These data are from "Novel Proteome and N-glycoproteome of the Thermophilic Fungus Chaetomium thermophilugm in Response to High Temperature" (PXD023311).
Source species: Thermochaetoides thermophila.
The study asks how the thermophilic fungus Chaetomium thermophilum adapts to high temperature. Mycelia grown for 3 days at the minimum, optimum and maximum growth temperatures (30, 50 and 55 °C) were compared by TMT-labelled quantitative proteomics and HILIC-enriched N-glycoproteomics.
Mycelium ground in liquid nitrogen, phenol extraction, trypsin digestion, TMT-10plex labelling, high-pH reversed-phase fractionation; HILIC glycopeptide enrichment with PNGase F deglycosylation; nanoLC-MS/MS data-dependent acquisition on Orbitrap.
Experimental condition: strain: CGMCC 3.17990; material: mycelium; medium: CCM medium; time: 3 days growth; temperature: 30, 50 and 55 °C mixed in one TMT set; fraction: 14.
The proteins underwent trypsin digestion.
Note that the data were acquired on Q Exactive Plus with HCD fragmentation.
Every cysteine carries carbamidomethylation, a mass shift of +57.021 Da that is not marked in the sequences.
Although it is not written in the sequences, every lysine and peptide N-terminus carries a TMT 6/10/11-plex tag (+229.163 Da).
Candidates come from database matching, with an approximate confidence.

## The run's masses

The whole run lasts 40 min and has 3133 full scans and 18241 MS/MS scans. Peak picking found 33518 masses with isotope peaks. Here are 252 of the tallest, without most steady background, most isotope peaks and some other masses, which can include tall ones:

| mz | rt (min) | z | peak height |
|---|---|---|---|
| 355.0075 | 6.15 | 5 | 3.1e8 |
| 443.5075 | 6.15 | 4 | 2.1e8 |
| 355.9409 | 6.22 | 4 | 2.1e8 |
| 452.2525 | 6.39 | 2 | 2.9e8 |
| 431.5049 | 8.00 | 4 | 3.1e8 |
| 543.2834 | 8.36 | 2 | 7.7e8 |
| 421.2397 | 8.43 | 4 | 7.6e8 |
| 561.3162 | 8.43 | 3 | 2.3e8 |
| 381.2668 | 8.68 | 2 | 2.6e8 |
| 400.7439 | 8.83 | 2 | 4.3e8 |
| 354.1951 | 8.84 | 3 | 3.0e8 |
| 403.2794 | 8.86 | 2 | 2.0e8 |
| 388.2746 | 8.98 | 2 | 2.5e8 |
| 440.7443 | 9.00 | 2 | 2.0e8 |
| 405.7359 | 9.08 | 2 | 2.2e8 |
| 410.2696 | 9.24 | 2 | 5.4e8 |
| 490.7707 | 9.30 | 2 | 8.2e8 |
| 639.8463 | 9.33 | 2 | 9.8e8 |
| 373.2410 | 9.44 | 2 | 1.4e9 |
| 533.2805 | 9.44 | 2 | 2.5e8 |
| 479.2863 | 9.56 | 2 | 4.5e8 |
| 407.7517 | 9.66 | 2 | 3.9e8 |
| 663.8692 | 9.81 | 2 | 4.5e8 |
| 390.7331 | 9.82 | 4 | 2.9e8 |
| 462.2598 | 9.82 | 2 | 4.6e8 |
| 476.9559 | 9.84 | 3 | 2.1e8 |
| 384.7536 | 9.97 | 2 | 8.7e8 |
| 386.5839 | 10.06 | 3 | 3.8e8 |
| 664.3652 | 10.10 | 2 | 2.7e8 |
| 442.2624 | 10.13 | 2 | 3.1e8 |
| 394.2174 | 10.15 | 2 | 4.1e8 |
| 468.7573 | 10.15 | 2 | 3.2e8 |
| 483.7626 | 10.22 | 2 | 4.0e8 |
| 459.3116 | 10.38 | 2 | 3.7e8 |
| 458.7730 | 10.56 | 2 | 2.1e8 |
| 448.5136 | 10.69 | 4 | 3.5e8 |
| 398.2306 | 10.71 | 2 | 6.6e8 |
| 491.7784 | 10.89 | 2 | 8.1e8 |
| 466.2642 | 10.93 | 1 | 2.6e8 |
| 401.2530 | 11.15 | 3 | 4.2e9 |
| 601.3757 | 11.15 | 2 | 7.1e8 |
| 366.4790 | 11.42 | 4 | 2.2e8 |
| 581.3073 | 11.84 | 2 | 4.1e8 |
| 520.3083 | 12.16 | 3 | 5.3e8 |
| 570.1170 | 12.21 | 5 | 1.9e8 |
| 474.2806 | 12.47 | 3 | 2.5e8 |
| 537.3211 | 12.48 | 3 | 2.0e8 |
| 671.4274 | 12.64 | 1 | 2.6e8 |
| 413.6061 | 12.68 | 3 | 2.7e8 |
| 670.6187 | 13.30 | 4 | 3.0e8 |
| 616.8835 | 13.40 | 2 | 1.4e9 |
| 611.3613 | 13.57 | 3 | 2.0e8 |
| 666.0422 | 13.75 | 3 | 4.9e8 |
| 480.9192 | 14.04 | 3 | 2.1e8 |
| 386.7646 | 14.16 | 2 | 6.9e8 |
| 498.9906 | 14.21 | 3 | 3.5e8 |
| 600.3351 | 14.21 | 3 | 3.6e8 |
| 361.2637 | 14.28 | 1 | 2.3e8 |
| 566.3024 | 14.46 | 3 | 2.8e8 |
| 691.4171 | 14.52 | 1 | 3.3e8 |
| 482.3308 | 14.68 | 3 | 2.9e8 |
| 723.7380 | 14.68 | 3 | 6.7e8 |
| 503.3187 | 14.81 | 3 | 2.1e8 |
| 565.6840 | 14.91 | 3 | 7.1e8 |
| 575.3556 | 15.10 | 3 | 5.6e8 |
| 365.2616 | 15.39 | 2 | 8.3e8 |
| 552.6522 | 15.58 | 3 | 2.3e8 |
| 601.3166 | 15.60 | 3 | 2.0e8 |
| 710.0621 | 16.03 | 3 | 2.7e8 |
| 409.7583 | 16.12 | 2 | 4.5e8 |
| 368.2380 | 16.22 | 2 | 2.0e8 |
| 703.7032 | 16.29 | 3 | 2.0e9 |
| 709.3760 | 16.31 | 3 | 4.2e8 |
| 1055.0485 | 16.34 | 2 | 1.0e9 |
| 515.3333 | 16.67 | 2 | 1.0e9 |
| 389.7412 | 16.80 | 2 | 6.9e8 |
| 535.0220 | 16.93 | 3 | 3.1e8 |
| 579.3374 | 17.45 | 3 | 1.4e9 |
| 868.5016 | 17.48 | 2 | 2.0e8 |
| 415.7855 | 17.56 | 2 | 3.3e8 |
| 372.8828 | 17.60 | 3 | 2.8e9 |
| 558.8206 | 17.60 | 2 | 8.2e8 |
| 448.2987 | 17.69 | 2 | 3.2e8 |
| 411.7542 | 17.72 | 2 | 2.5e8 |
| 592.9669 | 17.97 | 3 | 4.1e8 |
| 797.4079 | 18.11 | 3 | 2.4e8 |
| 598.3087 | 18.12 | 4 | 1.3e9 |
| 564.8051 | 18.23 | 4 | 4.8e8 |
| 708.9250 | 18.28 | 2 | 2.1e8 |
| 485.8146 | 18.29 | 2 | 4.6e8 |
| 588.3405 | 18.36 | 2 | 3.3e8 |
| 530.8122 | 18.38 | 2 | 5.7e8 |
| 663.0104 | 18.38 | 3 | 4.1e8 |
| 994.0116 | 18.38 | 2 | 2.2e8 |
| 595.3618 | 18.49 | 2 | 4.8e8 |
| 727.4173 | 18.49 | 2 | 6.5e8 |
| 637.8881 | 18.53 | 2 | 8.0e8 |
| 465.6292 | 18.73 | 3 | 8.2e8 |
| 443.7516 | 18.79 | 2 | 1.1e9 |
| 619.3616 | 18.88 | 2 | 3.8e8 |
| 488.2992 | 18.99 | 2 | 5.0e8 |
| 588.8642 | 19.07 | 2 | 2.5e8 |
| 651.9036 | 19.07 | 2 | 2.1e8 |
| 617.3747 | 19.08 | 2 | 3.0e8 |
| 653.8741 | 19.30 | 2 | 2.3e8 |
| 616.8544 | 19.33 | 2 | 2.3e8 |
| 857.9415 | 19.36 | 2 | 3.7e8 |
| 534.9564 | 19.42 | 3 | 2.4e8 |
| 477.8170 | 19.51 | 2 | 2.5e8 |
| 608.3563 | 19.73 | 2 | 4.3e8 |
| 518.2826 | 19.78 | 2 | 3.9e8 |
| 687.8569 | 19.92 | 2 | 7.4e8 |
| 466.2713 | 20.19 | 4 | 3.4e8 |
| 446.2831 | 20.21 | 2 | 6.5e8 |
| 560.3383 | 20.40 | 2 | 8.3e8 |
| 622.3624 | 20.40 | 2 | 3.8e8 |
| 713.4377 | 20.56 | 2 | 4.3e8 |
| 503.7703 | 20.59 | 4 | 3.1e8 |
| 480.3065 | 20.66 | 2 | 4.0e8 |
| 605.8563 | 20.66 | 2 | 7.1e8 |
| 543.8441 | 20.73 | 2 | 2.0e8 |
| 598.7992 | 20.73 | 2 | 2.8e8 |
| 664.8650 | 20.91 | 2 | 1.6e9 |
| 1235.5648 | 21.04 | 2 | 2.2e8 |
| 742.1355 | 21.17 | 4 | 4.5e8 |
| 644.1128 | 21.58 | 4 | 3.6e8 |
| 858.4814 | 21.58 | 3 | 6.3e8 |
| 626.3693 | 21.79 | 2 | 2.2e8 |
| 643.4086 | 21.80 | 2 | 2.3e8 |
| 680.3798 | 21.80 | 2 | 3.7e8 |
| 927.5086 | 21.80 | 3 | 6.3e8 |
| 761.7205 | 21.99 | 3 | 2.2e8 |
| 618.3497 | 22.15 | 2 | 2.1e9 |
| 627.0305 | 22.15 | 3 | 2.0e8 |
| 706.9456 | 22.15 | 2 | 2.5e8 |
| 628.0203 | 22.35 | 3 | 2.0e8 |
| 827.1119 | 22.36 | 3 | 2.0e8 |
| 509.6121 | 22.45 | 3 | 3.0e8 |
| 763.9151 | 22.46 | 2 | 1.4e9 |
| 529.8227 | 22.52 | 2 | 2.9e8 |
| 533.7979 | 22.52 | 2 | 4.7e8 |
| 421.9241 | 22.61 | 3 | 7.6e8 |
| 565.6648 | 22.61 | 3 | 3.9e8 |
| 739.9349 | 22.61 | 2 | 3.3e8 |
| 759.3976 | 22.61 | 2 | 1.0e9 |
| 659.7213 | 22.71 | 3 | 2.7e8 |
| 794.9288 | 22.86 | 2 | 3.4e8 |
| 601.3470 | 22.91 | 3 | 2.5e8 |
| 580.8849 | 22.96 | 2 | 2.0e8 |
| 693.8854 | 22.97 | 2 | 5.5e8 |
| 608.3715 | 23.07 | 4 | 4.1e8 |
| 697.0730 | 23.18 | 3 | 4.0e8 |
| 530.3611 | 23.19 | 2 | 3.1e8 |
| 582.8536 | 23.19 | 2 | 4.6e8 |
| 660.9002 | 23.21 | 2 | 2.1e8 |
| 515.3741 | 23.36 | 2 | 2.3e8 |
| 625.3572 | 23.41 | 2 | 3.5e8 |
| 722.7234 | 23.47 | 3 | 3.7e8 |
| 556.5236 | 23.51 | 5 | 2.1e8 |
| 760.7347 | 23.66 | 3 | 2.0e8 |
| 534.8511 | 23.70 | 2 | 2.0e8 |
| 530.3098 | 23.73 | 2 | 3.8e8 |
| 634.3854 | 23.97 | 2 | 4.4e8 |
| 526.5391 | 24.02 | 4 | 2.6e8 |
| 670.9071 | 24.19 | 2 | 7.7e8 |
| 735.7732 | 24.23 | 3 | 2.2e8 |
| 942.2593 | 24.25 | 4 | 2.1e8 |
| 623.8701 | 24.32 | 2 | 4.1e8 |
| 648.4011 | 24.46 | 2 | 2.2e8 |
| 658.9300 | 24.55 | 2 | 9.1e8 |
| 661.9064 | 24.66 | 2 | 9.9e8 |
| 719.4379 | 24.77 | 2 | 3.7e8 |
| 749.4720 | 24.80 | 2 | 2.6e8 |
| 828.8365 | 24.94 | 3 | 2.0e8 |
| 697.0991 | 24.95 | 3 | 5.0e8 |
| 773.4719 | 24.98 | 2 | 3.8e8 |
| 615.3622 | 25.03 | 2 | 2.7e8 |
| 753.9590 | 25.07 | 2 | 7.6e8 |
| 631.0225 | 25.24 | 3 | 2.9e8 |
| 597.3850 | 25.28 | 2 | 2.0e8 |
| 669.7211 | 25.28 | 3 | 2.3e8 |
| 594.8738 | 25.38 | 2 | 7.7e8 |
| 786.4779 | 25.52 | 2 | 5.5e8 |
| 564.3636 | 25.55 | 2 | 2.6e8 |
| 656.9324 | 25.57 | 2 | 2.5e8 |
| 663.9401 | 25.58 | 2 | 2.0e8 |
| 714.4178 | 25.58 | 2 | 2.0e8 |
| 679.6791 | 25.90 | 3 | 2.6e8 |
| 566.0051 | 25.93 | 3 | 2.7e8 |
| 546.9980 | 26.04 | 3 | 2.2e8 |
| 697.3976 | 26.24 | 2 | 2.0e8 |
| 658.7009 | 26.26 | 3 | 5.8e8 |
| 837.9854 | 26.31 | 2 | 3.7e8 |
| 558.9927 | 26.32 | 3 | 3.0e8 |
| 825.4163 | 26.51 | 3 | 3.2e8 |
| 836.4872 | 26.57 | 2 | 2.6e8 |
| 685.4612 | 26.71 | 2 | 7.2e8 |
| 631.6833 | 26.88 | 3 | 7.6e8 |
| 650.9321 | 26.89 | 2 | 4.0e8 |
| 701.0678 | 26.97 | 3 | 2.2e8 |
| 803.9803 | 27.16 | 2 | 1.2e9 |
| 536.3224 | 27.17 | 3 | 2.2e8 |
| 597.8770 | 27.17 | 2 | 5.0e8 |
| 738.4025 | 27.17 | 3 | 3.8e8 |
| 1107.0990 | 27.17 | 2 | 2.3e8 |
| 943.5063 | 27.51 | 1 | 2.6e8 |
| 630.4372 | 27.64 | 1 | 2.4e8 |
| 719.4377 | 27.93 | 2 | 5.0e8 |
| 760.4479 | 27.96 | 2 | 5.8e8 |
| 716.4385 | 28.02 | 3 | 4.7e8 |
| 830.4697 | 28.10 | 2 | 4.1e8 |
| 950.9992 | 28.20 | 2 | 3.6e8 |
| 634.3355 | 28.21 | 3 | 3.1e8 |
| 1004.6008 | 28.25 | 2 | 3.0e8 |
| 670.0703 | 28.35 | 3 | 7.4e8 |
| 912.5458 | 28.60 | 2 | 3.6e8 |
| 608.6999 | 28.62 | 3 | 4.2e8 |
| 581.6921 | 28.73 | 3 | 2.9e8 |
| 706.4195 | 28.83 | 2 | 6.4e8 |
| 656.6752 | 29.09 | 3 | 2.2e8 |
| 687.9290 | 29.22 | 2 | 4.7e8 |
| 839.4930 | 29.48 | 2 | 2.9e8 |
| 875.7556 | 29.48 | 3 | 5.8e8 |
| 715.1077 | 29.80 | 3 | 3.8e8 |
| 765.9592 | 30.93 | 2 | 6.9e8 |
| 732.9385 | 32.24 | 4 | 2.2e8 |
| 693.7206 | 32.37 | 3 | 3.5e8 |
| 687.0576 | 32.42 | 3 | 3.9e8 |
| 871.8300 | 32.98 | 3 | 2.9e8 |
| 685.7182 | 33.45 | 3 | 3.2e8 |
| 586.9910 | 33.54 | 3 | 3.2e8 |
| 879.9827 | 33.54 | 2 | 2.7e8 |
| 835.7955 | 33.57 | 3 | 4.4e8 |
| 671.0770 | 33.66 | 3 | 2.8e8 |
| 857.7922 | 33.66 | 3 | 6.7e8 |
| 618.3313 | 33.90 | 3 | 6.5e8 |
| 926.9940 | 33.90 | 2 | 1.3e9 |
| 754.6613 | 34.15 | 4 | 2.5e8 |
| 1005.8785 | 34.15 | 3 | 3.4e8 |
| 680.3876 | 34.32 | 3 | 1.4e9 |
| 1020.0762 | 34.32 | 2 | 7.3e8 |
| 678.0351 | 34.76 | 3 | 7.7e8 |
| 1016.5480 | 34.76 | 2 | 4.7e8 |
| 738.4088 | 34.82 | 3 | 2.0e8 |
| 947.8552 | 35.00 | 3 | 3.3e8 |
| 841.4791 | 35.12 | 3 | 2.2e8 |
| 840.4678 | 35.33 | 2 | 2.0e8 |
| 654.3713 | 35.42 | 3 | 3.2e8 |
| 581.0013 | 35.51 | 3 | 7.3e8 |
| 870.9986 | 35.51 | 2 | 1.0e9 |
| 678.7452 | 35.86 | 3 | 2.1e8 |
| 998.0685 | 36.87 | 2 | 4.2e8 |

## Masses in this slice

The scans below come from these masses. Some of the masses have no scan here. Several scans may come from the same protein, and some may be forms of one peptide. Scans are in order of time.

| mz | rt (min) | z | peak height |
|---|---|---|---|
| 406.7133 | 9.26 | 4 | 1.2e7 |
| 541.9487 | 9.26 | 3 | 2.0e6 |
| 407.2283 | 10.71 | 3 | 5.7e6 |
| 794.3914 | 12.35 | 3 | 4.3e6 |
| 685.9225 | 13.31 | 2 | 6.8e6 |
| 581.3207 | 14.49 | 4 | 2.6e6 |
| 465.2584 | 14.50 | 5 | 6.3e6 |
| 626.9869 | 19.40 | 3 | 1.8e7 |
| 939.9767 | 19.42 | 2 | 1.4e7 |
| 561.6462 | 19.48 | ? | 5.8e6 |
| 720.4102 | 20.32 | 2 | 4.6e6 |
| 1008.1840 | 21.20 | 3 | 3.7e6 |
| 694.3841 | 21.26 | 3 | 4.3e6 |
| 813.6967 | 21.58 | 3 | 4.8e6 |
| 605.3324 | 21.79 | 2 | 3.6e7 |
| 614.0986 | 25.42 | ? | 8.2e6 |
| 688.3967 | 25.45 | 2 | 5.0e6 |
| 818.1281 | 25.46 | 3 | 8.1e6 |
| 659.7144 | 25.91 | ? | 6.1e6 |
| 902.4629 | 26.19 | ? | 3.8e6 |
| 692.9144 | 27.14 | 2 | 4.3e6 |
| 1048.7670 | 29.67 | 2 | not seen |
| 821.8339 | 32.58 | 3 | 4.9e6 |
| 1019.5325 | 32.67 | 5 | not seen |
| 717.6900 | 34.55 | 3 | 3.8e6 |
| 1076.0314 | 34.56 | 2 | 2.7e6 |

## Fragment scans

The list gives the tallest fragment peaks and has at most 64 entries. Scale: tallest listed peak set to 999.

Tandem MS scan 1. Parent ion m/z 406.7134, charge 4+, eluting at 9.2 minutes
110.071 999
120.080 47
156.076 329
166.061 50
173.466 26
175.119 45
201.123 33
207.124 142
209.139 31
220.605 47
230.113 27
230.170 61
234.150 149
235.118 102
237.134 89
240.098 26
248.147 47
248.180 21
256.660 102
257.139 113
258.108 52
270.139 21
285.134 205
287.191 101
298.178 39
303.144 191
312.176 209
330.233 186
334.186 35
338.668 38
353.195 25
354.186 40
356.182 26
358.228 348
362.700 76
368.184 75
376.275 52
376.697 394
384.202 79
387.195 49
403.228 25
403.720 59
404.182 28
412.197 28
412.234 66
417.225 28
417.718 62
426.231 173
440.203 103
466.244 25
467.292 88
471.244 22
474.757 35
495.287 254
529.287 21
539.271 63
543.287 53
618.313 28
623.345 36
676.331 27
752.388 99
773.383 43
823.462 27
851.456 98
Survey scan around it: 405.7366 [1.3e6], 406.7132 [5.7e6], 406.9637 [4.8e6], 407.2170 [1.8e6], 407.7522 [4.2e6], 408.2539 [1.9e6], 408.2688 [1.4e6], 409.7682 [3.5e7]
Annotation:
  156.076 y1 +H
  303.144 y2 +F
  440.203 y3 +H
  220.605 y3++
  539.271 y4 +V
  270.139 y4++
  676.331 y5 +H
  338.668 y5++
  773.383 y6 +P
  387.195 y6++
  287.191 b1 +G
  358.228 b2 +A
  495.287 b3 +H
  248.147 b3++
  623.345 b4 +Q
  312.176 b4++
  752.388 b5 +E
  376.697 b5++
  851.456 b6 +V
  426.231 b6++
  474.757 b7++ +P
  543.287 b8++ +H
  285.134 y2-H2O
  368.184 b5-NH3++
  417.225 b6-H2O++
  417.718 b6-NH3++
  466.244 b7-NH3++
  330.233 a2
  467.292 a3
  823.462 a6
  207.124 PH-CO internal
  209.139 HV-CO internal
  230.113 QE-CO internal
  235.118 PH internal
  237.134 HV internal
  240.098 QE-H2O internal
  258.108 QE internal
  334.186 VPH internal
  384.202 VHF internal
  471.244 PHVH internal
  618.313 PHVHF internal
  110.071 H immonium
  120.080 F immonium
  230.170 tag ion
Leading candidate: GAHQEVPHVHFH, 99%
Protein: Adenosine 5'-monophosphoramidase HNT1 (CTHT_0017560, G0S2K6, Chaetomium thermophilum)

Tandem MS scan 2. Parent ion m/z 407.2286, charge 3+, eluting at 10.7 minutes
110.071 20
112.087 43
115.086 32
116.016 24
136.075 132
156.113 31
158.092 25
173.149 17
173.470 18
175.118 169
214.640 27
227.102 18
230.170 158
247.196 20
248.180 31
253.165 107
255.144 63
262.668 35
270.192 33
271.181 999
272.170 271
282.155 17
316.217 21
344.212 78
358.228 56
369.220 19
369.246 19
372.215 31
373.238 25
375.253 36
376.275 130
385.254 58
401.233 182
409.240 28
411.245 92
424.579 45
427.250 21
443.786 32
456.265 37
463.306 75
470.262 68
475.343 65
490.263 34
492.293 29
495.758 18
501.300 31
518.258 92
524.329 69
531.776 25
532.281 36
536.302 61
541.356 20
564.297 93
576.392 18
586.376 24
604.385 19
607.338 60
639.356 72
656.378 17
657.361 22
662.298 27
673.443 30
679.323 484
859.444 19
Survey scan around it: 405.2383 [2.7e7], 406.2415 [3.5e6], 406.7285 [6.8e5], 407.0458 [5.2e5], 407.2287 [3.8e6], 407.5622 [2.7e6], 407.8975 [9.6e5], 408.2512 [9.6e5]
Annotation:
  175.118 y1 +R
  272.170 y2 +P
  214.640 y3++ +R
  541.356 y4 +L
  271.181 y4++
  656.378 y5 +D
  344.212 b1 +N
  401.233 b2 +G
  564.297 b3 +Y
  679.323 b4 +D
  158.092 y1-NH3
  255.144 y2-NH3
  411.245 y3-NH3
  524.329 y4-NH3
  262.668 y4-NH3++
  639.356 y5-NH3
  859.444 y7-NH3
  662.298 b4-NH3
  316.217 a1
  373.238 a2
  536.302 a3
  270.192 LR internal
  112.087 R-NH3 immonium
  136.075 Y immonium
  230.170 tag ion
Leading candidate: NGYDLRPR, 99%
Protein: Chitin synthase (CTHT_0051660, G0SDG1, Chaetomium thermophilum)

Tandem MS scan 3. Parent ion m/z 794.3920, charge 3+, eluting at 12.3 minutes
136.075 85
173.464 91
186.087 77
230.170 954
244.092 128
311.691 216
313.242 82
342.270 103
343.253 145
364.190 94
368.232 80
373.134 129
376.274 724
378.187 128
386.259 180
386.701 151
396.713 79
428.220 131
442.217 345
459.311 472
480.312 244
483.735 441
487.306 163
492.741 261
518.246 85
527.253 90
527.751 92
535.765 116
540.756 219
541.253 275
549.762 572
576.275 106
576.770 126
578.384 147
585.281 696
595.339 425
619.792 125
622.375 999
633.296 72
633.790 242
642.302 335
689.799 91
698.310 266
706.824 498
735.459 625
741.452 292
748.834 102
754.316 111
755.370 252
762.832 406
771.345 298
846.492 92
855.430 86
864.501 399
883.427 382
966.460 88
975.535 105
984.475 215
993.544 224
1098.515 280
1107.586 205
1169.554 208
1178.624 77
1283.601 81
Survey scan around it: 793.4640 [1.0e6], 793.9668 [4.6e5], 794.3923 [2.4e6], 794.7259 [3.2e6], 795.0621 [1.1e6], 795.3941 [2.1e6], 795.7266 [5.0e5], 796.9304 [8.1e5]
Annotation: -
Leading candidate: no reliable match

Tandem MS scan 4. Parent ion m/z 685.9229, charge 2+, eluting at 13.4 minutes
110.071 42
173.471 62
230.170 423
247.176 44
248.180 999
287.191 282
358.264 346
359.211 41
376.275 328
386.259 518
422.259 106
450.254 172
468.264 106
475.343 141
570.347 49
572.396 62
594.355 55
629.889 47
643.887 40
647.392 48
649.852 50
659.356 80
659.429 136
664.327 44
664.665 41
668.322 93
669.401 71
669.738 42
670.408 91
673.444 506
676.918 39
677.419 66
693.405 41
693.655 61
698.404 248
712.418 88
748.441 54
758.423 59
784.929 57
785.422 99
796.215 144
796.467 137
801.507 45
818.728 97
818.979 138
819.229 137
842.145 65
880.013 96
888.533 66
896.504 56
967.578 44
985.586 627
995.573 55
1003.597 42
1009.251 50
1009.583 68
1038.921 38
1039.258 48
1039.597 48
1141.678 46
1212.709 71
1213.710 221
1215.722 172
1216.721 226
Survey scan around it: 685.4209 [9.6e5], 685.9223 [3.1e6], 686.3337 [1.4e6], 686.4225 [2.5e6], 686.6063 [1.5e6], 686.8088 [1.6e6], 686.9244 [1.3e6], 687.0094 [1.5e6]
Annotation:
  376.275 y1 +K
  475.343 y2 +V
  673.444 y4 +PT
  801.507 y5 +Q
  888.533 y6 +S
  985.586 y7 +P
  287.191 b1 +G
  386.259 b2 +V
  570.347 b4 +PS
  698.404 b5 +Q
  896.504 b7 +PT
  995.573 b8 +V
  967.578 y7-H2O
  358.264 a2
  670.408 a5
  676.918 parent-H2O++
  230.170 tag ion
Leading candidate: GVPSQPTVK, 99%
Protein: ARID domain-containing protein (CTHT_0020070, G0S385, Chaetomium thermophilum)

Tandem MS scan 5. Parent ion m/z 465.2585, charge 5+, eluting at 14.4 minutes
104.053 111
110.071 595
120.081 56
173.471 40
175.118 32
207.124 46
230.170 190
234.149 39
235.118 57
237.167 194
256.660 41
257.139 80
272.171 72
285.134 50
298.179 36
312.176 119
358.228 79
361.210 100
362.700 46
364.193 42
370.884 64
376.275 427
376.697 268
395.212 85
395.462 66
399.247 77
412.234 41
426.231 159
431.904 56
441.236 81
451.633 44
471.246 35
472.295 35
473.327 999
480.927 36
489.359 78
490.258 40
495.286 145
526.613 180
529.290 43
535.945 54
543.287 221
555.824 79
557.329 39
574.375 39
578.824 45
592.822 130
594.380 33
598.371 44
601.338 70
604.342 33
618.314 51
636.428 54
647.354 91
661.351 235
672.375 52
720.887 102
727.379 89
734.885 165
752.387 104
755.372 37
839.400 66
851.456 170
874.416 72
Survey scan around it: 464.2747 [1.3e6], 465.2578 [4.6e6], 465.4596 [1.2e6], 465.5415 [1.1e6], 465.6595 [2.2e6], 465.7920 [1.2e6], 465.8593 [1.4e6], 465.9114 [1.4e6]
Compared with scan 1, the neutral mass is about 698.43 Da heavier. The peaks in common include that scan's b2, b3, b4++, b5, b5++, b6, b6++ and b8++.
Annotation:
  376.275 y1 +K
  473.327 y2 +P
  237.167 y2++
  358.228 b2 +GA
  495.286 b3 +H
  312.176 b4++ +Q
  752.387 b5 +E
  376.697 b5++
  851.456 b6 +V
  426.231 b6++
  543.287 b8++ +PH
  592.822 b9++ +V
  661.351 b10++ +H
  441.236 b10+++
  734.885 b11++ +F
  490.258 b11+++
  535.945 b12+++ +H
  207.124 PH-CO internal
  235.118 PH internal
  257.139 HF-CO internal
  285.134 HF internal
  471.246 PHVH internal
  618.314 PHVHF internal
  755.372 PHVHFH internal
  104.053 M immonium
  110.071 H immonium
  120.081 F immonium
  230.170 tag ion
Leading candidate: GAHQEVPHVHFHMIPK, 99%
Protein: Adenosine 5'-monophosphoramidase HNT1 (CTHT_0017560, G0S2K6, Chaetomium thermophilum)

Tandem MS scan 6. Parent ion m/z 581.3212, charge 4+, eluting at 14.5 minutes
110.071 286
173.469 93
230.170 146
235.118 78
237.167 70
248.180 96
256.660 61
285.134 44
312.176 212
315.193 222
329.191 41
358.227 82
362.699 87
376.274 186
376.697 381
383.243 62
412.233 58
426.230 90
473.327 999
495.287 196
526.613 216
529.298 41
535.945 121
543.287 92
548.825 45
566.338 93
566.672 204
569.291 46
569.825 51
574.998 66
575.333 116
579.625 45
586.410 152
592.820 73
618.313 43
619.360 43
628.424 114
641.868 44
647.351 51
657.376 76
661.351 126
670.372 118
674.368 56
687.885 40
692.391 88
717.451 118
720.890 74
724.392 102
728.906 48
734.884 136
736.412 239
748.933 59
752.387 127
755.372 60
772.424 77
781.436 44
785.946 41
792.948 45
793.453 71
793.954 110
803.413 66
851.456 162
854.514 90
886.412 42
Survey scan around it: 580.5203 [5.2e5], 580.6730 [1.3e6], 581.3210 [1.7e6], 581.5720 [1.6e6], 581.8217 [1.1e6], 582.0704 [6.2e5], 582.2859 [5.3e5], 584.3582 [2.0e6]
Same neutral mass as scan 5, at another charge and at about the same time. Shared peaks include scan 5's b8++, b9++, b10++, b11++, b12+++, y1, y2 and y2++.
Annotation:
  376.274 y1 +K
  473.327 y2 +P
  237.167 y2++
  586.410 y3 +I
  717.451 y4 +M
  854.514 y5 +H
  569.825 y7++ +HF
  619.360 y8++ +V
  687.885 y9++ +H
  736.412 y10++ +P
  785.946 y11++ +V
  358.227 b2 +GA
  495.287 b3 +H
  312.176 b4++ +Q
  752.387 b5 +E
  376.697 b5++
  851.456 b6 +V
  426.230 b6++
  543.287 b8++ +PH
  592.820 b9++ +V
  661.351 b10++ +H
  734.884 b11++ +F
  803.413 b12++ +H
  535.945 b12+++
  579.625 b13+++ +M
  724.392 a5
  235.118 PH internal
  285.134 HF internal
  618.313 PHVHF internal
  755.372 PHVHFH internal
  110.071 H immonium
  230.170 tag ion
Leading candidate: GAHQEVPHVHFHMIPK, 99%
Protein: Adenosine 5'-monophosphoramidase HNT1 (CTHT_0017560, G0S2K6, Chaetomium thermophilum)

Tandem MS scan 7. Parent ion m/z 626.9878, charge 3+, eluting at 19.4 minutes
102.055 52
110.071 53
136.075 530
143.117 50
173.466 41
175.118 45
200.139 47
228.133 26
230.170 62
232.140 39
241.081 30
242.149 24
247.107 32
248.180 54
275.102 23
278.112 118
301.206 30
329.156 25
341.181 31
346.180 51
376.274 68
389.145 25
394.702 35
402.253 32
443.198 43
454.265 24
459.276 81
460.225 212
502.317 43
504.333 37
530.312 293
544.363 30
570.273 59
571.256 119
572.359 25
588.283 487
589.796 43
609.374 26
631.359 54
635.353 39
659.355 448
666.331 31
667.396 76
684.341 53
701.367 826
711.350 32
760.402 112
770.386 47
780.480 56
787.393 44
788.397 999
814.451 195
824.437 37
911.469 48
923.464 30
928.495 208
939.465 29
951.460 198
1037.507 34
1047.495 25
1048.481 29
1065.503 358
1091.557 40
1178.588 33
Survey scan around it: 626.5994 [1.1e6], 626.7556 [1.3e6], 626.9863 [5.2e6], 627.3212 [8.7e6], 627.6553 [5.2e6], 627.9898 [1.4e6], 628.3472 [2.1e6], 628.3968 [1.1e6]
Annotation:
  175.118 y1 +R
  232.140 y2 +G
  346.180 y3 +N
  460.225 y4 +N
  588.283 y5 +Q
  701.367 y6 +L
  814.451 y7 +I
  928.495 y8 +N
  1091.557 y9 +Y
  301.206 b1 +A
  402.253 b2 +T
  459.276 b3 +G
  530.312 b4 +A
  659.355 b5 +E
  788.397 b6 +E
  951.460 b7 +Y
  1065.503 b8 +N
  1178.588 b9 +I
  329.156 y3-NH3
  443.198 y4-NH3
  571.256 y5-NH3
  684.341 y6-NH3
  911.469 y8-NH3
  770.386 b6-H2O
  1047.495 b8-H2O
  1048.481 b8-NH3
  502.317 a4
  631.359 a5
  760.402 a6
  923.464 a7
  1037.507 a8
  200.139 NI-CO internal
  228.133 NI internal
  242.149 LQ internal
  278.112 YN internal
  102.055 E immonium
  136.075 Y immonium
  230.170 tag ion
Leading candidate: ATGAEEYNILQNNGR, 99%
Protein: Adenosine 5'-monophosphoramidase HNT1 (CTHT_0017560, G0S2K6, Chaetomium thermophilum)

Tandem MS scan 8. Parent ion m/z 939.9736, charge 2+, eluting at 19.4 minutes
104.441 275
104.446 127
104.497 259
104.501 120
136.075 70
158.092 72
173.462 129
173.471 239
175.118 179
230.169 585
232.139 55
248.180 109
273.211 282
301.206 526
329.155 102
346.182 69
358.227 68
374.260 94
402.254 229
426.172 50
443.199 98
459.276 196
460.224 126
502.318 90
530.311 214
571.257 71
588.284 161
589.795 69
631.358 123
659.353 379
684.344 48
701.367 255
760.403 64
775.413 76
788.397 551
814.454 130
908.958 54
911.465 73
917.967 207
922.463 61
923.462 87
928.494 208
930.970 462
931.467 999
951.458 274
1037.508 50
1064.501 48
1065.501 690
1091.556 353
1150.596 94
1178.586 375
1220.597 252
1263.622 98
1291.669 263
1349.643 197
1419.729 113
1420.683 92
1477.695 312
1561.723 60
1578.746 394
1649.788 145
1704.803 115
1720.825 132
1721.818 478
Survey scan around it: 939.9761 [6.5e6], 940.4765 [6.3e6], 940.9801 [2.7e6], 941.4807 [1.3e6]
The same neutral mass as scan 7, at another charge and at about the same time. The peaks in common include that scan's y2, y3, y4, y5, y6, y7, y8 and y9.
Annotation:
  175.118 y1 +R
  232.139 y2 +G
  346.182 y3 +N
  460.224 y4 +N
  588.284 y5 +Q
  701.367 y6 +L
  814.454 y7 +I
  928.494 y8 +N
  1091.556 y9 +Y
  1220.597 y10 +E
  1349.643 y11 +E
  1420.683 y12 +A
  1477.695 y13 +G
  1578.746 y14 +T
  301.206 b1 +A
  402.254 b2 +T
  459.276 b3 +G
  530.311 b4 +A
  659.353 b5 +E
  788.397 b6 +E
  951.458 b7 +Y
  1065.501 b8 +N
  1178.586 b9 +I
  1291.669 b10 +L
  1419.729 b11 +Q
  158.092 y1-NH3
  329.155 y3-NH3
  443.199 y4-NH3
  571.257 y5-NH3
  684.344 y6-NH3
  911.465 y8-NH3
  1561.723 y14-NH3
  273.211 a1
  374.260 a2
  502.318 a4
  631.358 a5
  760.403 a6
  923.462 a7
  1037.508 a8
  1150.596 a9
  930.970 parent-H2O++
  931.467 parent-NH3++
  136.075 Y immonium
  230.169 tag ion
Leading candidate: ATGAEEYNILQNNGR, 99%
Protein: Adenosine 5'-monophosphoramidase HNT1 (CTHT_0017560, G0S2K6, Chaetomium thermophilum)

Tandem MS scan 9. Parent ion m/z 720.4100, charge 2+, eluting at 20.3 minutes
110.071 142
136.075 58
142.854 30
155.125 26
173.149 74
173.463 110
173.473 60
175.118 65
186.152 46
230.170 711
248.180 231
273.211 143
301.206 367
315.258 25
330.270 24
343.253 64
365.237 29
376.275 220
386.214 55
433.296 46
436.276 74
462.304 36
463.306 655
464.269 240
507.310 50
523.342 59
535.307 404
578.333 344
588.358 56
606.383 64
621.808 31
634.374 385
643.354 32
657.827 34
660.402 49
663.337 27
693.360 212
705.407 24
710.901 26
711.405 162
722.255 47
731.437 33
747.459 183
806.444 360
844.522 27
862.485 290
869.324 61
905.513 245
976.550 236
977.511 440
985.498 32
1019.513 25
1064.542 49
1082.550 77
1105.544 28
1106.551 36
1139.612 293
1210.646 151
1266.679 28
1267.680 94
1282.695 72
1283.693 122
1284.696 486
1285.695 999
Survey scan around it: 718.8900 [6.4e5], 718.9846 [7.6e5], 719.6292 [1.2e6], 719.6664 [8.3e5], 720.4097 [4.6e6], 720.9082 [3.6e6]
Annotation:
  376.275 y1 +K
  463.306 y2 +S
  578.333 y3 +D
  693.360 y4 +D
  806.444 y5 +L
  905.513 y6 +V
  976.550 y7 +A
  1139.612 y8 +Y
  301.206 b1 +A
  464.269 b2 +Y
  535.307 b3 +A
  634.374 b4 +V
  747.459 b5 +L
  862.485 b6 +D
  977.511 b7 +D
  1064.542 b8 +S
  273.211 a1
  436.276 a2
  507.310 a3
  606.383 a4
  711.405 parent-H2O++
  136.075 Y immonium
  230.170 tag ion
Leading candidate: AYAVLDDSK, 99%
Protein: alpha-glucosidase (CTHT_0031850, G0S4V9, Chaetomium thermophilum)

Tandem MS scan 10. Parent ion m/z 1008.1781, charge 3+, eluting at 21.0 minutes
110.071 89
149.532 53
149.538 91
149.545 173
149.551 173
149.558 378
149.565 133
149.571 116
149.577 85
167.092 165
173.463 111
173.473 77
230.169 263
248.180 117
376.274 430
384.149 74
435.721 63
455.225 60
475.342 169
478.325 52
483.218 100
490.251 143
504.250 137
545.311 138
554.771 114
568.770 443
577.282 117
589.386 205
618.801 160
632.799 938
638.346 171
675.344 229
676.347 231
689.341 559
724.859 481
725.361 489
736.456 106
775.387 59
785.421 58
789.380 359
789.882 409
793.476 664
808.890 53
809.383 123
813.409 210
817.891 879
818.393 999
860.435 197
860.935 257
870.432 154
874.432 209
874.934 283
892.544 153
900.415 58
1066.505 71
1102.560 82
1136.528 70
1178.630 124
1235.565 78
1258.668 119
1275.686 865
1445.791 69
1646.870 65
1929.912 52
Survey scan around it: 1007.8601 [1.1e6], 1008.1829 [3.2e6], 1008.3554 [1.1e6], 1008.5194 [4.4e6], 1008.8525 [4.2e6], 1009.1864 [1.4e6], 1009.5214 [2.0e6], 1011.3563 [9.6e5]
Annotation: -
Leading candidate: no reliable match

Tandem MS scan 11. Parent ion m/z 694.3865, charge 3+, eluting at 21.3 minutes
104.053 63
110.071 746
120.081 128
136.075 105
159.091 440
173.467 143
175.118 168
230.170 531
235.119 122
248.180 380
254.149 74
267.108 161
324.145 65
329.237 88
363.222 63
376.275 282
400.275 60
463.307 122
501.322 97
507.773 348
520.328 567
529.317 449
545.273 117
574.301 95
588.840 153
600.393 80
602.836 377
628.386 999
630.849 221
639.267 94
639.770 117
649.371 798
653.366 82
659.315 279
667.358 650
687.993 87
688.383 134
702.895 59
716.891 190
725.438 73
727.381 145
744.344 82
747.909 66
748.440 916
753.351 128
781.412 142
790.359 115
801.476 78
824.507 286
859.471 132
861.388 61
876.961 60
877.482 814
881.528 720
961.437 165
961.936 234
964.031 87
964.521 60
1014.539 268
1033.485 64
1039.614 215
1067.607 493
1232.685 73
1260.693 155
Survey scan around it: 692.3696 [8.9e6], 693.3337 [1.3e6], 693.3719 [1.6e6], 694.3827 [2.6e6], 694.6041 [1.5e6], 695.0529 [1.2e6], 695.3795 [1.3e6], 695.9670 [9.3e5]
Annotation:
  376.275 y1 +K
  463.307 y2 +S
  520.328 y3 +G
  649.371 y4 +E
  748.440 y5 +V
  877.482 y6 +E
  1014.539 y7 +H
  507.773 y7++
  727.381 y11++
  876.961 y14++ +AEV
  329.237 b1 +V
  400.275 b2 +A
  529.317 b3 +E
  628.386 b4 +V
  725.438 b5 +P
  824.507 b6 +V
  881.528 b7 +G
  1067.607 b8 +W
  602.836 b9++ +H
  667.358 b10++ +E
  716.891 b11++ +V
  781.412 b12++ +E
  859.471 y6-H2O
  501.322 a3
  600.393 a4
  1039.614 a8
  688.383 parent-H2O+++
  254.149 PVG internal
  267.108 HE internal
  324.145 WH internal
  110.071 H immonium
  159.091 W immonium
  230.170 tag ion
Leading candidate: VAEVPVGWHEVEGSK, 99%
Protein: dolichyl-phosphate beta-glucosyltransferase (CTHT_0032790, G0S5F6, Chaetomium thermophilum)

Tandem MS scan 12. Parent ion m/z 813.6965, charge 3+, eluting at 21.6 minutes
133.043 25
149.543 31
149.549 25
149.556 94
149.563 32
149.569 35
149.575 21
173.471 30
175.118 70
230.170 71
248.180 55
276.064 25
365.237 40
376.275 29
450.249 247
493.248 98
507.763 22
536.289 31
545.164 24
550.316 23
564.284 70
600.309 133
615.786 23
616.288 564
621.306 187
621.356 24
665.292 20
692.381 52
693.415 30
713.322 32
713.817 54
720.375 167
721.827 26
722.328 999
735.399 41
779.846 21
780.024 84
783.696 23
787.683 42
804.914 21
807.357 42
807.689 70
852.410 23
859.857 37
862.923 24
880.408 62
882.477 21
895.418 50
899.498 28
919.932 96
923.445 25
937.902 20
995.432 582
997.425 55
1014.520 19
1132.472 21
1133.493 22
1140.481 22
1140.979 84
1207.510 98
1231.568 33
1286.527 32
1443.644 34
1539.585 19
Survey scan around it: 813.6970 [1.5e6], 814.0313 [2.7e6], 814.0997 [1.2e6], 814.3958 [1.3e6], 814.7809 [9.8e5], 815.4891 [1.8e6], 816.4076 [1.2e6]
Annotation: -
Leading candidate: unidentified

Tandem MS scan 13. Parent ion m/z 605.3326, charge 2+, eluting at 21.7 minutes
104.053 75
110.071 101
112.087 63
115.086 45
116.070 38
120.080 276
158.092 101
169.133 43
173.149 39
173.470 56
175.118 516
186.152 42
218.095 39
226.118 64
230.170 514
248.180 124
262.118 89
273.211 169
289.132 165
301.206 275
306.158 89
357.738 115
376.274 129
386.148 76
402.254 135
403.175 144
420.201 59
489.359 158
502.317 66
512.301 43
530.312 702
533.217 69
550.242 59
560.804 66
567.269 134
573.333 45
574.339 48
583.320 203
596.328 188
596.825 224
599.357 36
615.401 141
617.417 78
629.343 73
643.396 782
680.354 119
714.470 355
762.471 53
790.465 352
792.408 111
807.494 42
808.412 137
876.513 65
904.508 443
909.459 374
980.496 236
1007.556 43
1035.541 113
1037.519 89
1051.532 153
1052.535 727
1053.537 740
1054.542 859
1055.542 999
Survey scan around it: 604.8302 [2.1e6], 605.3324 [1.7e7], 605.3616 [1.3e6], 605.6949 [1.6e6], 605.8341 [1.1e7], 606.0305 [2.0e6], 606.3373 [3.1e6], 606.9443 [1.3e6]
Annotation:
  175.118 y1 +R
  306.158 y2 +M
  420.201 y3 +N
  567.269 y4 +F
  680.354 y5 +I
  808.412 y6 +Q
  909.459 y7 +T
  301.206 b1 +A
  402.254 b2 +T
  530.312 b3 +Q
  643.396 b4 +I
  790.465 b5 +F
  904.508 b6 +N
  1035.541 b7 +M
  158.092 y1-NH3
  289.132 y2-NH3
  403.175 y3-NH3
  550.242 y4-NH3
  512.301 b3-H2O
  273.211 a1
  502.317 a3
  615.401 a4
  762.471 a5
  876.513 a6
  1007.556 a7
  596.328 parent-H2O++
  596.825 parent-NH3++
  262.118 FN internal
  104.053 M immonium
  112.087 R-NH3 immonium
  120.080 F immonium
  230.170 tag ion
Leading candidate: ATQIFNMR, 99%
Protein: G domain-containing protein (CTHT_0071850, G0SFR6, Chaetomium thermophilum)

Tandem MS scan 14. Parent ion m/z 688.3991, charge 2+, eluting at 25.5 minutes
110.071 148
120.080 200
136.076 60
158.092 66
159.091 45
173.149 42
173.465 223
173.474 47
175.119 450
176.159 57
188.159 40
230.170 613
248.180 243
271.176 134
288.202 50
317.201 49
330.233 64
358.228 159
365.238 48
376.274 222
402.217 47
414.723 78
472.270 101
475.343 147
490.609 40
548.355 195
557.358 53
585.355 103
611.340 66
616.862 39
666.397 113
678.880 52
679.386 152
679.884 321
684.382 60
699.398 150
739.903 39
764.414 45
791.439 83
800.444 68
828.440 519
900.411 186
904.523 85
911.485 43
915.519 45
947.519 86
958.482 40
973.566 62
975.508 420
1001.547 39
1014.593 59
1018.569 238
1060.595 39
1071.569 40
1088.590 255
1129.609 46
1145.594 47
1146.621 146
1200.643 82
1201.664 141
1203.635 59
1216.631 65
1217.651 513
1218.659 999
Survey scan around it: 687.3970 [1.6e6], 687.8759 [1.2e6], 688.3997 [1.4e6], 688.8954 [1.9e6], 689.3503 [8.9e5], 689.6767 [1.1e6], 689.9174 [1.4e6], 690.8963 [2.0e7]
Annotation:
  175.119 y1 +R
  288.202 y2 +L
  548.355 y4 +FI
  791.439 y6 +NE
  904.523 y7 +L
  1018.569 y8 +N
  358.228 b1 +Q
  472.270 b2 +N
  585.355 b3 +L
  699.398 b4 +N
  828.440 b5 +E
  975.508 b6 +F
  1088.590 b7 +I
  1201.664 b8 +L
  158.092 y1-NH3
  271.176 y2-NH3
  1001.547 y8-NH3
  958.482 b6-NH3
  1071.569 b7-NH3
  330.233 a1
  557.358 a3
  800.444 a5
  947.519 a6
  1060.595 a7
  679.386 parent-H2O++
  679.884 parent-NH3++
  120.080 F immonium
  230.170 tag ion
Leading candidate: QNLNEFILR, 99%
Protein: Phospholipid:diacylglycerol acyltransferase-like protein (CTHT_0048370, G0SAZ8, Chaetomium thermophilum)

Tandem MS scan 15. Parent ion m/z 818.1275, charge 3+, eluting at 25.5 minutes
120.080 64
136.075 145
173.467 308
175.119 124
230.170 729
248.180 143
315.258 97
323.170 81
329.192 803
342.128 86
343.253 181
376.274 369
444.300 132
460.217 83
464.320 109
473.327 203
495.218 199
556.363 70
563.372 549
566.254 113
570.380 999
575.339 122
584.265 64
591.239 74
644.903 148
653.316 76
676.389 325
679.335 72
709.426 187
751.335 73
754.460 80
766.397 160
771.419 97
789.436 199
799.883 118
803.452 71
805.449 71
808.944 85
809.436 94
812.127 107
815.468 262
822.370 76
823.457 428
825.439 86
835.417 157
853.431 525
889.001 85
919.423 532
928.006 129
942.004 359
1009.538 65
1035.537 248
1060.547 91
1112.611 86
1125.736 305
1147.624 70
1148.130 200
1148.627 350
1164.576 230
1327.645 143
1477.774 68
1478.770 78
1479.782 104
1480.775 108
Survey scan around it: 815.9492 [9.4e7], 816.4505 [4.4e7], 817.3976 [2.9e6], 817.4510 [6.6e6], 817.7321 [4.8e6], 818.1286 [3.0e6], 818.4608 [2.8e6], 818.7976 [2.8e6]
Annotation:
  376.274 y1 +K
  473.327 y2 +P
  570.380 y3 +P
  464.320 y4++ +K
  1125.736 y6 +PT
  563.372 y6++
  644.903 y7++ +Y
  709.426 y8++ +E
  815.468 y10++ +PD
  889.001 y11++ +F
  343.253 b1 +L
  444.300 b2 +T
  575.339 b3 +M
  676.389 b4 +T
  823.457 b5 +F
  1035.537 b7 +PD
  1164.576 b8 +E
  1327.645 b9 +Y
  942.004 b12++ +PTK
  805.449 b5-H2O
  315.258 a1
  812.127 parent-H2O+++
  342.128 PDE internal
  556.363 PTK internal
  120.080 F immonium
  136.075 Y immonium
  230.170 tag ion
Leading candidate: LTMTFPDEYPTKPPK, 99%
Protein: SUMO-conjugating enzyme UBC9 (CTHT_0063140, G0SEB3, Chaetomium thermophilum)

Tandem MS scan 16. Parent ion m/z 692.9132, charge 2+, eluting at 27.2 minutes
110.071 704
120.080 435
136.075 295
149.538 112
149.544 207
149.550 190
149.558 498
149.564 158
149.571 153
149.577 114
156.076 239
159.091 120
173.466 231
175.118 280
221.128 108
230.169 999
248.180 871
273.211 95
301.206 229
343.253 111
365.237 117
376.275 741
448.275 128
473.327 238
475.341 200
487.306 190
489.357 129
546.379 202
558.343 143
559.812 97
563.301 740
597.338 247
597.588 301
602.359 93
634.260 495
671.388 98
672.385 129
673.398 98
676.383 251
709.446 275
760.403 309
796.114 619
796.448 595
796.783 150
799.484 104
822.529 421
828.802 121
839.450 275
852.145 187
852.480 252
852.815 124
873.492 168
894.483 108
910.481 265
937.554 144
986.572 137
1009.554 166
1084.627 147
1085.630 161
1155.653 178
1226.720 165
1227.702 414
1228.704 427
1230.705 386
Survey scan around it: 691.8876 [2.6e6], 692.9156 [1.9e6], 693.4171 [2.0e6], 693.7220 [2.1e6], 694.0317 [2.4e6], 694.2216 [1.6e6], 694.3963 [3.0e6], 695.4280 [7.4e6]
Annotation:
  376.275 y1 +K
  475.341 y2 +V
  546.379 y3 +A
  709.446 y4 +Y
  822.529 y5 +I
  937.554 y6 +D
  1084.627 y7 +F
  301.206 b1 +A
  448.275 b2 +F
  563.301 b3 +D
  676.383 b4 +I
  839.450 b5 +Y
  910.481 b6 +A
  1009.554 b7 +V
  273.211 a1
  120.080 F immonium
  136.075 Y immonium
  230.169 tag ion
  1085.630 y7 M+1
Leading candidate: AFDIYAVK, 99%
Protein: CAP-Gly domain-containing protein (CTHT_0073180, G0SHS3, Chaetomium thermophilum)

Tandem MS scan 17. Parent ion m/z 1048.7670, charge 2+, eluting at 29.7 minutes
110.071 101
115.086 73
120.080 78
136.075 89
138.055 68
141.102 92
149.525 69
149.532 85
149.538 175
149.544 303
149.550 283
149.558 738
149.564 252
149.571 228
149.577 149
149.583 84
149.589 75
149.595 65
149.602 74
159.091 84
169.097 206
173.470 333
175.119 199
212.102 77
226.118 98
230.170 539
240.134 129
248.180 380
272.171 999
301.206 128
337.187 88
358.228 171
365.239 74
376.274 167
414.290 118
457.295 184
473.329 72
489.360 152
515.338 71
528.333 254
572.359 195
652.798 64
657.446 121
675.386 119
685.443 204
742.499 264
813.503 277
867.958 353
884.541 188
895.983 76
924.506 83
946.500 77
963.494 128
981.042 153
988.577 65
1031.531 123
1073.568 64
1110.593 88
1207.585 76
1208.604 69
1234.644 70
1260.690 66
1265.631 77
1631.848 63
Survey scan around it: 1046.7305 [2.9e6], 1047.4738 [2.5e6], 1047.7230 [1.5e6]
Annotation: -
Leading candidate: not identified

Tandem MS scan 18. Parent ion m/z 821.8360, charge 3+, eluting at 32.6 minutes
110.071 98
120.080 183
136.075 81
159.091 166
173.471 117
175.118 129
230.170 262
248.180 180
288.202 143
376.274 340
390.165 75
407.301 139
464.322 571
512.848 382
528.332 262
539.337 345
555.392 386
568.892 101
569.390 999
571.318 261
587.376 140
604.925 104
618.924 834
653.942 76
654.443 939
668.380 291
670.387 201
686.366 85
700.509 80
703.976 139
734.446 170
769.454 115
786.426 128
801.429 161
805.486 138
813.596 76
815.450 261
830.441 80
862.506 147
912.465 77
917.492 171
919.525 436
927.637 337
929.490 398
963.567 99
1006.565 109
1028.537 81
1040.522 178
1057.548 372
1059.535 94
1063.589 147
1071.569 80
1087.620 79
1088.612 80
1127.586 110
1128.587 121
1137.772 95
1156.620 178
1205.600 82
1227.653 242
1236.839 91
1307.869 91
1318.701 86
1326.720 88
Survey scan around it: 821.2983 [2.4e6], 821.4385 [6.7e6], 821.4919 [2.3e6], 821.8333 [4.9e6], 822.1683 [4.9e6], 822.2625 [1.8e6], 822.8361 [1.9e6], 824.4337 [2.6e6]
Annotation:
  376.274 y1 +K
  539.337 y2 +Y
  668.380 y3 +E
  815.450 y4 +F
  929.490 y5 +N
  1057.548 y6 +Q
  1156.620 y7 +V
  1227.653 y8 +A
  1326.720 y9 +V
  700.509 b2 +KL
  813.596 b3 +L
  407.301 b3++
  927.637 b4 +N
  464.322 b4++
  512.848 b5++ +P
  1137.772 b6 +L
  569.390 b6++
  1236.839 b7 +V
  618.924 b7++
  1307.869 b8 +A
  654.443 b8++
  703.976 b9++ +V
  912.465 y5-NH3
  1040.522 y6-NH3
  120.080 F immonium
  136.075 Y immonium
  230.170 tag ion
Leading candidate: KLLNPLVAVQNFEYK, 99%
Protein: Chitin synthase (CTHT_0051660, G0SDG1, Chaetomium thermophilum)

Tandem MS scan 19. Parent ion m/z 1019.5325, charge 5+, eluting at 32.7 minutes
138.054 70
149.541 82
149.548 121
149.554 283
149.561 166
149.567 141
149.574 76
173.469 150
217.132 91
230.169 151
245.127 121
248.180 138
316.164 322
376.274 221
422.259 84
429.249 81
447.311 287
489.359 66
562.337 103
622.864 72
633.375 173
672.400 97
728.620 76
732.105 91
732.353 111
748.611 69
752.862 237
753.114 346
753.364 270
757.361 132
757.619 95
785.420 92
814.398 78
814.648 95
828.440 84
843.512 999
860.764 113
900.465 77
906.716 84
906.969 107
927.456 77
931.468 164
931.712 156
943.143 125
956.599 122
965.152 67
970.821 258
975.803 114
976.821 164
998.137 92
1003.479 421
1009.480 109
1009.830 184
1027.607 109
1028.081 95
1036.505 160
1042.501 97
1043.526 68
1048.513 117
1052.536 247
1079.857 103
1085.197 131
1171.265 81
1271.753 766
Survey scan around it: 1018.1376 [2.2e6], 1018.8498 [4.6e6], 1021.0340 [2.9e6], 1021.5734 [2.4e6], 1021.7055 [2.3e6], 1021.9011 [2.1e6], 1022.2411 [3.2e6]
Annotation: -
Leading candidate: no reliable match

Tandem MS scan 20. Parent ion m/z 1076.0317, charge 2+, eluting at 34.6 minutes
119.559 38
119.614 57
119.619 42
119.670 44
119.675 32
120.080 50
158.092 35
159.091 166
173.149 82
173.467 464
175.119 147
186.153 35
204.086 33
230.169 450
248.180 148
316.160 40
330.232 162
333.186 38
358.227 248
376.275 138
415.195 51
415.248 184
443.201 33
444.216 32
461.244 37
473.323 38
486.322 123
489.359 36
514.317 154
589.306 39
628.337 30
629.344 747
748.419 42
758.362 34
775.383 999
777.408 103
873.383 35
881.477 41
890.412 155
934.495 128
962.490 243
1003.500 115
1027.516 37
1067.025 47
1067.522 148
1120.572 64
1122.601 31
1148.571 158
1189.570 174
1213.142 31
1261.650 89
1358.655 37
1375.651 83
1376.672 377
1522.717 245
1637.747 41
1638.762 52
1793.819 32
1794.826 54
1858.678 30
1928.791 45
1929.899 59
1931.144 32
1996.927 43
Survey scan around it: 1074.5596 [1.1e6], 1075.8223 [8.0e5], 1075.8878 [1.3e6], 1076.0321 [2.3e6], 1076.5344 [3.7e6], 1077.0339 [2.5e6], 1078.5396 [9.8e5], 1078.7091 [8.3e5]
Annotation:
  175.119 y1 +R
  333.186 y3 +GT
  461.244 y4 +Q
  589.306 y5 +Q
  775.383 y6 +W
  890.412 y7 +D
  1003.500 y8 +I
  1189.570 y9 +W
  1375.651 y10 +W
  1522.717 y11 +F
  1637.747 y12 +D
  1793.819 y14 +GV
  358.227 b1 +Q
  415.248 b2 +G
  514.317 b3 +V
  629.344 b4 +D
  962.490 b6 +FW
  1148.571 b7 +W
  1261.650 b8 +I
  1376.672 b9 +D
  158.092 y1-NH3
  316.160 y3-NH3
  444.216 y4-NH3
  758.362 y6-NH3
  873.383 y7-NH3
  330.232 a1
  486.322 a3
  934.495 a6
  1120.572 a7
  1067.025 parent-H2O++
  1067.522 parent-NH3++
  415.195 WID internal
  443.201 WQQ internal
  120.080 F immonium
  159.091 W immonium
  230.169 tag ion
  1638.762 y12 M+1
  1794.826 y14 M+1
Leading candidate: QGVDFWWIDWQQGTR, 99%
Protein: alpha-glucosidase (CTHT_0031850, G0S4V9, Chaetomium thermophilum)

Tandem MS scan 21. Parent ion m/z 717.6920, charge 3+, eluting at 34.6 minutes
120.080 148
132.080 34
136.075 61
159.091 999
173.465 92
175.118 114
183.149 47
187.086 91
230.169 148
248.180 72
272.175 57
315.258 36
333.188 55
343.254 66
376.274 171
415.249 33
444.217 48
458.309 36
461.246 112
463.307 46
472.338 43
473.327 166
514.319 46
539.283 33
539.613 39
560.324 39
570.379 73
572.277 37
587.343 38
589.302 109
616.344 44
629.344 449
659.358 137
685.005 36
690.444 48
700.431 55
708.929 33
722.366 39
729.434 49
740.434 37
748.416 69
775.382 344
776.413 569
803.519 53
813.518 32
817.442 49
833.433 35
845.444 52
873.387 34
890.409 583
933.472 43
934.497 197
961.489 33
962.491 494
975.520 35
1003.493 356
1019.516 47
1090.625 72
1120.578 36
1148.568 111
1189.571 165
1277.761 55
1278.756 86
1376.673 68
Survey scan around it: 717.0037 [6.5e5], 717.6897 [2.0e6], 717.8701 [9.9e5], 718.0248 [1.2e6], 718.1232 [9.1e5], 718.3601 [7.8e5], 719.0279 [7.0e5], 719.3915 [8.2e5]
The same neutral mass as scan 20, at another charge and at about the same time. Shared peaks include scan 20's y1, y3, y4, y5, y6, y7, y8 and y9.
Annotation:
  175.118 y1 +R
  333.188 y3 +GT
  461.246 y4 +Q
  589.302 y5 +Q
  775.382 y6 +W
  890.409 y7 +D
  1003.493 y8 +I
  1189.571 y9 +W
  415.249 b2 +QG
  514.319 b3 +V
  629.344 b4 +D
  776.413 b5 +F
  962.491 b6 +W
  1148.568 b7 +W
  1376.673 b9 +ID
  444.217 y4-NH3
  572.277 y5-NH3
  873.387 y7-NH3
  748.416 a5
  934.497 a6
  1120.578 a7
  120.080 F immonium
  159.091 W immonium
  230.169 tag ion
Leading candidate: QGVDFWWIDWQQGTR, 99%
Protein: alpha-glucosidase (CTHT_0031850, G0S4V9, Chaetomium thermophilum)

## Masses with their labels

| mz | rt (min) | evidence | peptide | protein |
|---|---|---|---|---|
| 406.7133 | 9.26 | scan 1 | GAHQEVPHVHFH | Adenosine 5'-monophosphoramidase HNT1 (G0S2K6) |
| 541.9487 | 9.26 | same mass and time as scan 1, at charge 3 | GAHQEVPHVHFH | Adenosine 5'-monophosphoramidase HNT1 (G0S2K6) |
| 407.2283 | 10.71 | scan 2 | NGYDLRPR | Chitin synthase (G0SDG1) |
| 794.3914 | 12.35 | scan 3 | unknown | - |
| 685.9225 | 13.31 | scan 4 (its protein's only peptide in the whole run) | GVPSQPTVK | ARID domain-containing protein (G0S385) (rests on one peptide) |
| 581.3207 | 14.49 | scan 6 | GAHQEVPHVHFHMIPK | Adenosine 5'-monophosphoramidase HNT1 (G0S2K6) |
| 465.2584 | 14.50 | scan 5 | GAHQEVPHVHFHMIPK | Adenosine 5'-monophosphoramidase HNT1 (G0S2K6) |
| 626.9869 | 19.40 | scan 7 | ATGAEEYNILQNNGR | Adenosine 5'-monophosphoramidase HNT1 (G0S2K6) |
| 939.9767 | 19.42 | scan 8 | ATGAEEYNILQNNGR | Adenosine 5'-monophosphoramidase HNT1 (G0S2K6) |
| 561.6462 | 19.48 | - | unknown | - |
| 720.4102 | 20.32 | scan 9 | AYAVLDDSK | alpha-glucosidase (G0S4V9) |
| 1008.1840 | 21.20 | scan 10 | unknown | - |
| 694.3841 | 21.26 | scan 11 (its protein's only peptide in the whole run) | VAEVPVGWHEVEGSK | dolichyl-phosphate beta-glucosyltransferase (G0S5F6) (rests on one peptide) |
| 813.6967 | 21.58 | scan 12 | unknown | - |
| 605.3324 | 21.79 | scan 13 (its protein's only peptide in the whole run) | ATQIFNMR | G domain-containing protein (G0SFR6) (rests on one peptide) |
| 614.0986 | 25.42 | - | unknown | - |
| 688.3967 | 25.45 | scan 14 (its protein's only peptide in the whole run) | QNLNEFILR | Phospholipid:diacylglycerol acyltransferase-like protein (G0SAZ8) (rests on one peptide) |
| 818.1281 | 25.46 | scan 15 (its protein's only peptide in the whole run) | LTMTFPDEYPTKPPK | SUMO-conjugating enzyme UBC9 (G0SEB3) (rests on one peptide) |
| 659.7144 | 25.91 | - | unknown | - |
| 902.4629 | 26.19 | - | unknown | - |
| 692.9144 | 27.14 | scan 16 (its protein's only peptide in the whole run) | AFDIYAVK | CAP-Gly domain-containing protein (G0SHS3) (rests on one peptide) |
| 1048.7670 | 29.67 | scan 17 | unknown | - |
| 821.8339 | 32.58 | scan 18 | KLLNPLVAVQNFEYK | Chitin synthase (G0SDG1) |
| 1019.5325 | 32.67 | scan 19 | unknown | - |
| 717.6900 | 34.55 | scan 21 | QGVDFWWIDWQQGTR | alpha-glucosidase (G0S4V9) |
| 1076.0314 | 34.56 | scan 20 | QGVDFWWIDWQQGTR | alpha-glucosidase (G0S4V9) |

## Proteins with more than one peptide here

- Scans 1, 5, 6, 7 and 8: 3 peptides of Adenosine 5'-monophosphoramidase HNT1 (CTHT_0017560, G0S2K6, Chaetomium thermophilum). These scans cover residues 74-104 of its 136 residues.
- Scans 2 and 18: 2 peptides of Chitin synthase (CTHT_0051660, G0SDG1, Chaetomium thermophilum). These scans cover residues 189-196 and 401-415 of its 904 residues.
- Scans 9, 20 and 21: 2 peptides of alpha-glucosidase (CTHT_0031850, G0S4V9, Chaetomium thermophilum). These scans cover residues 140-148 and 334-348 of its 831 residues.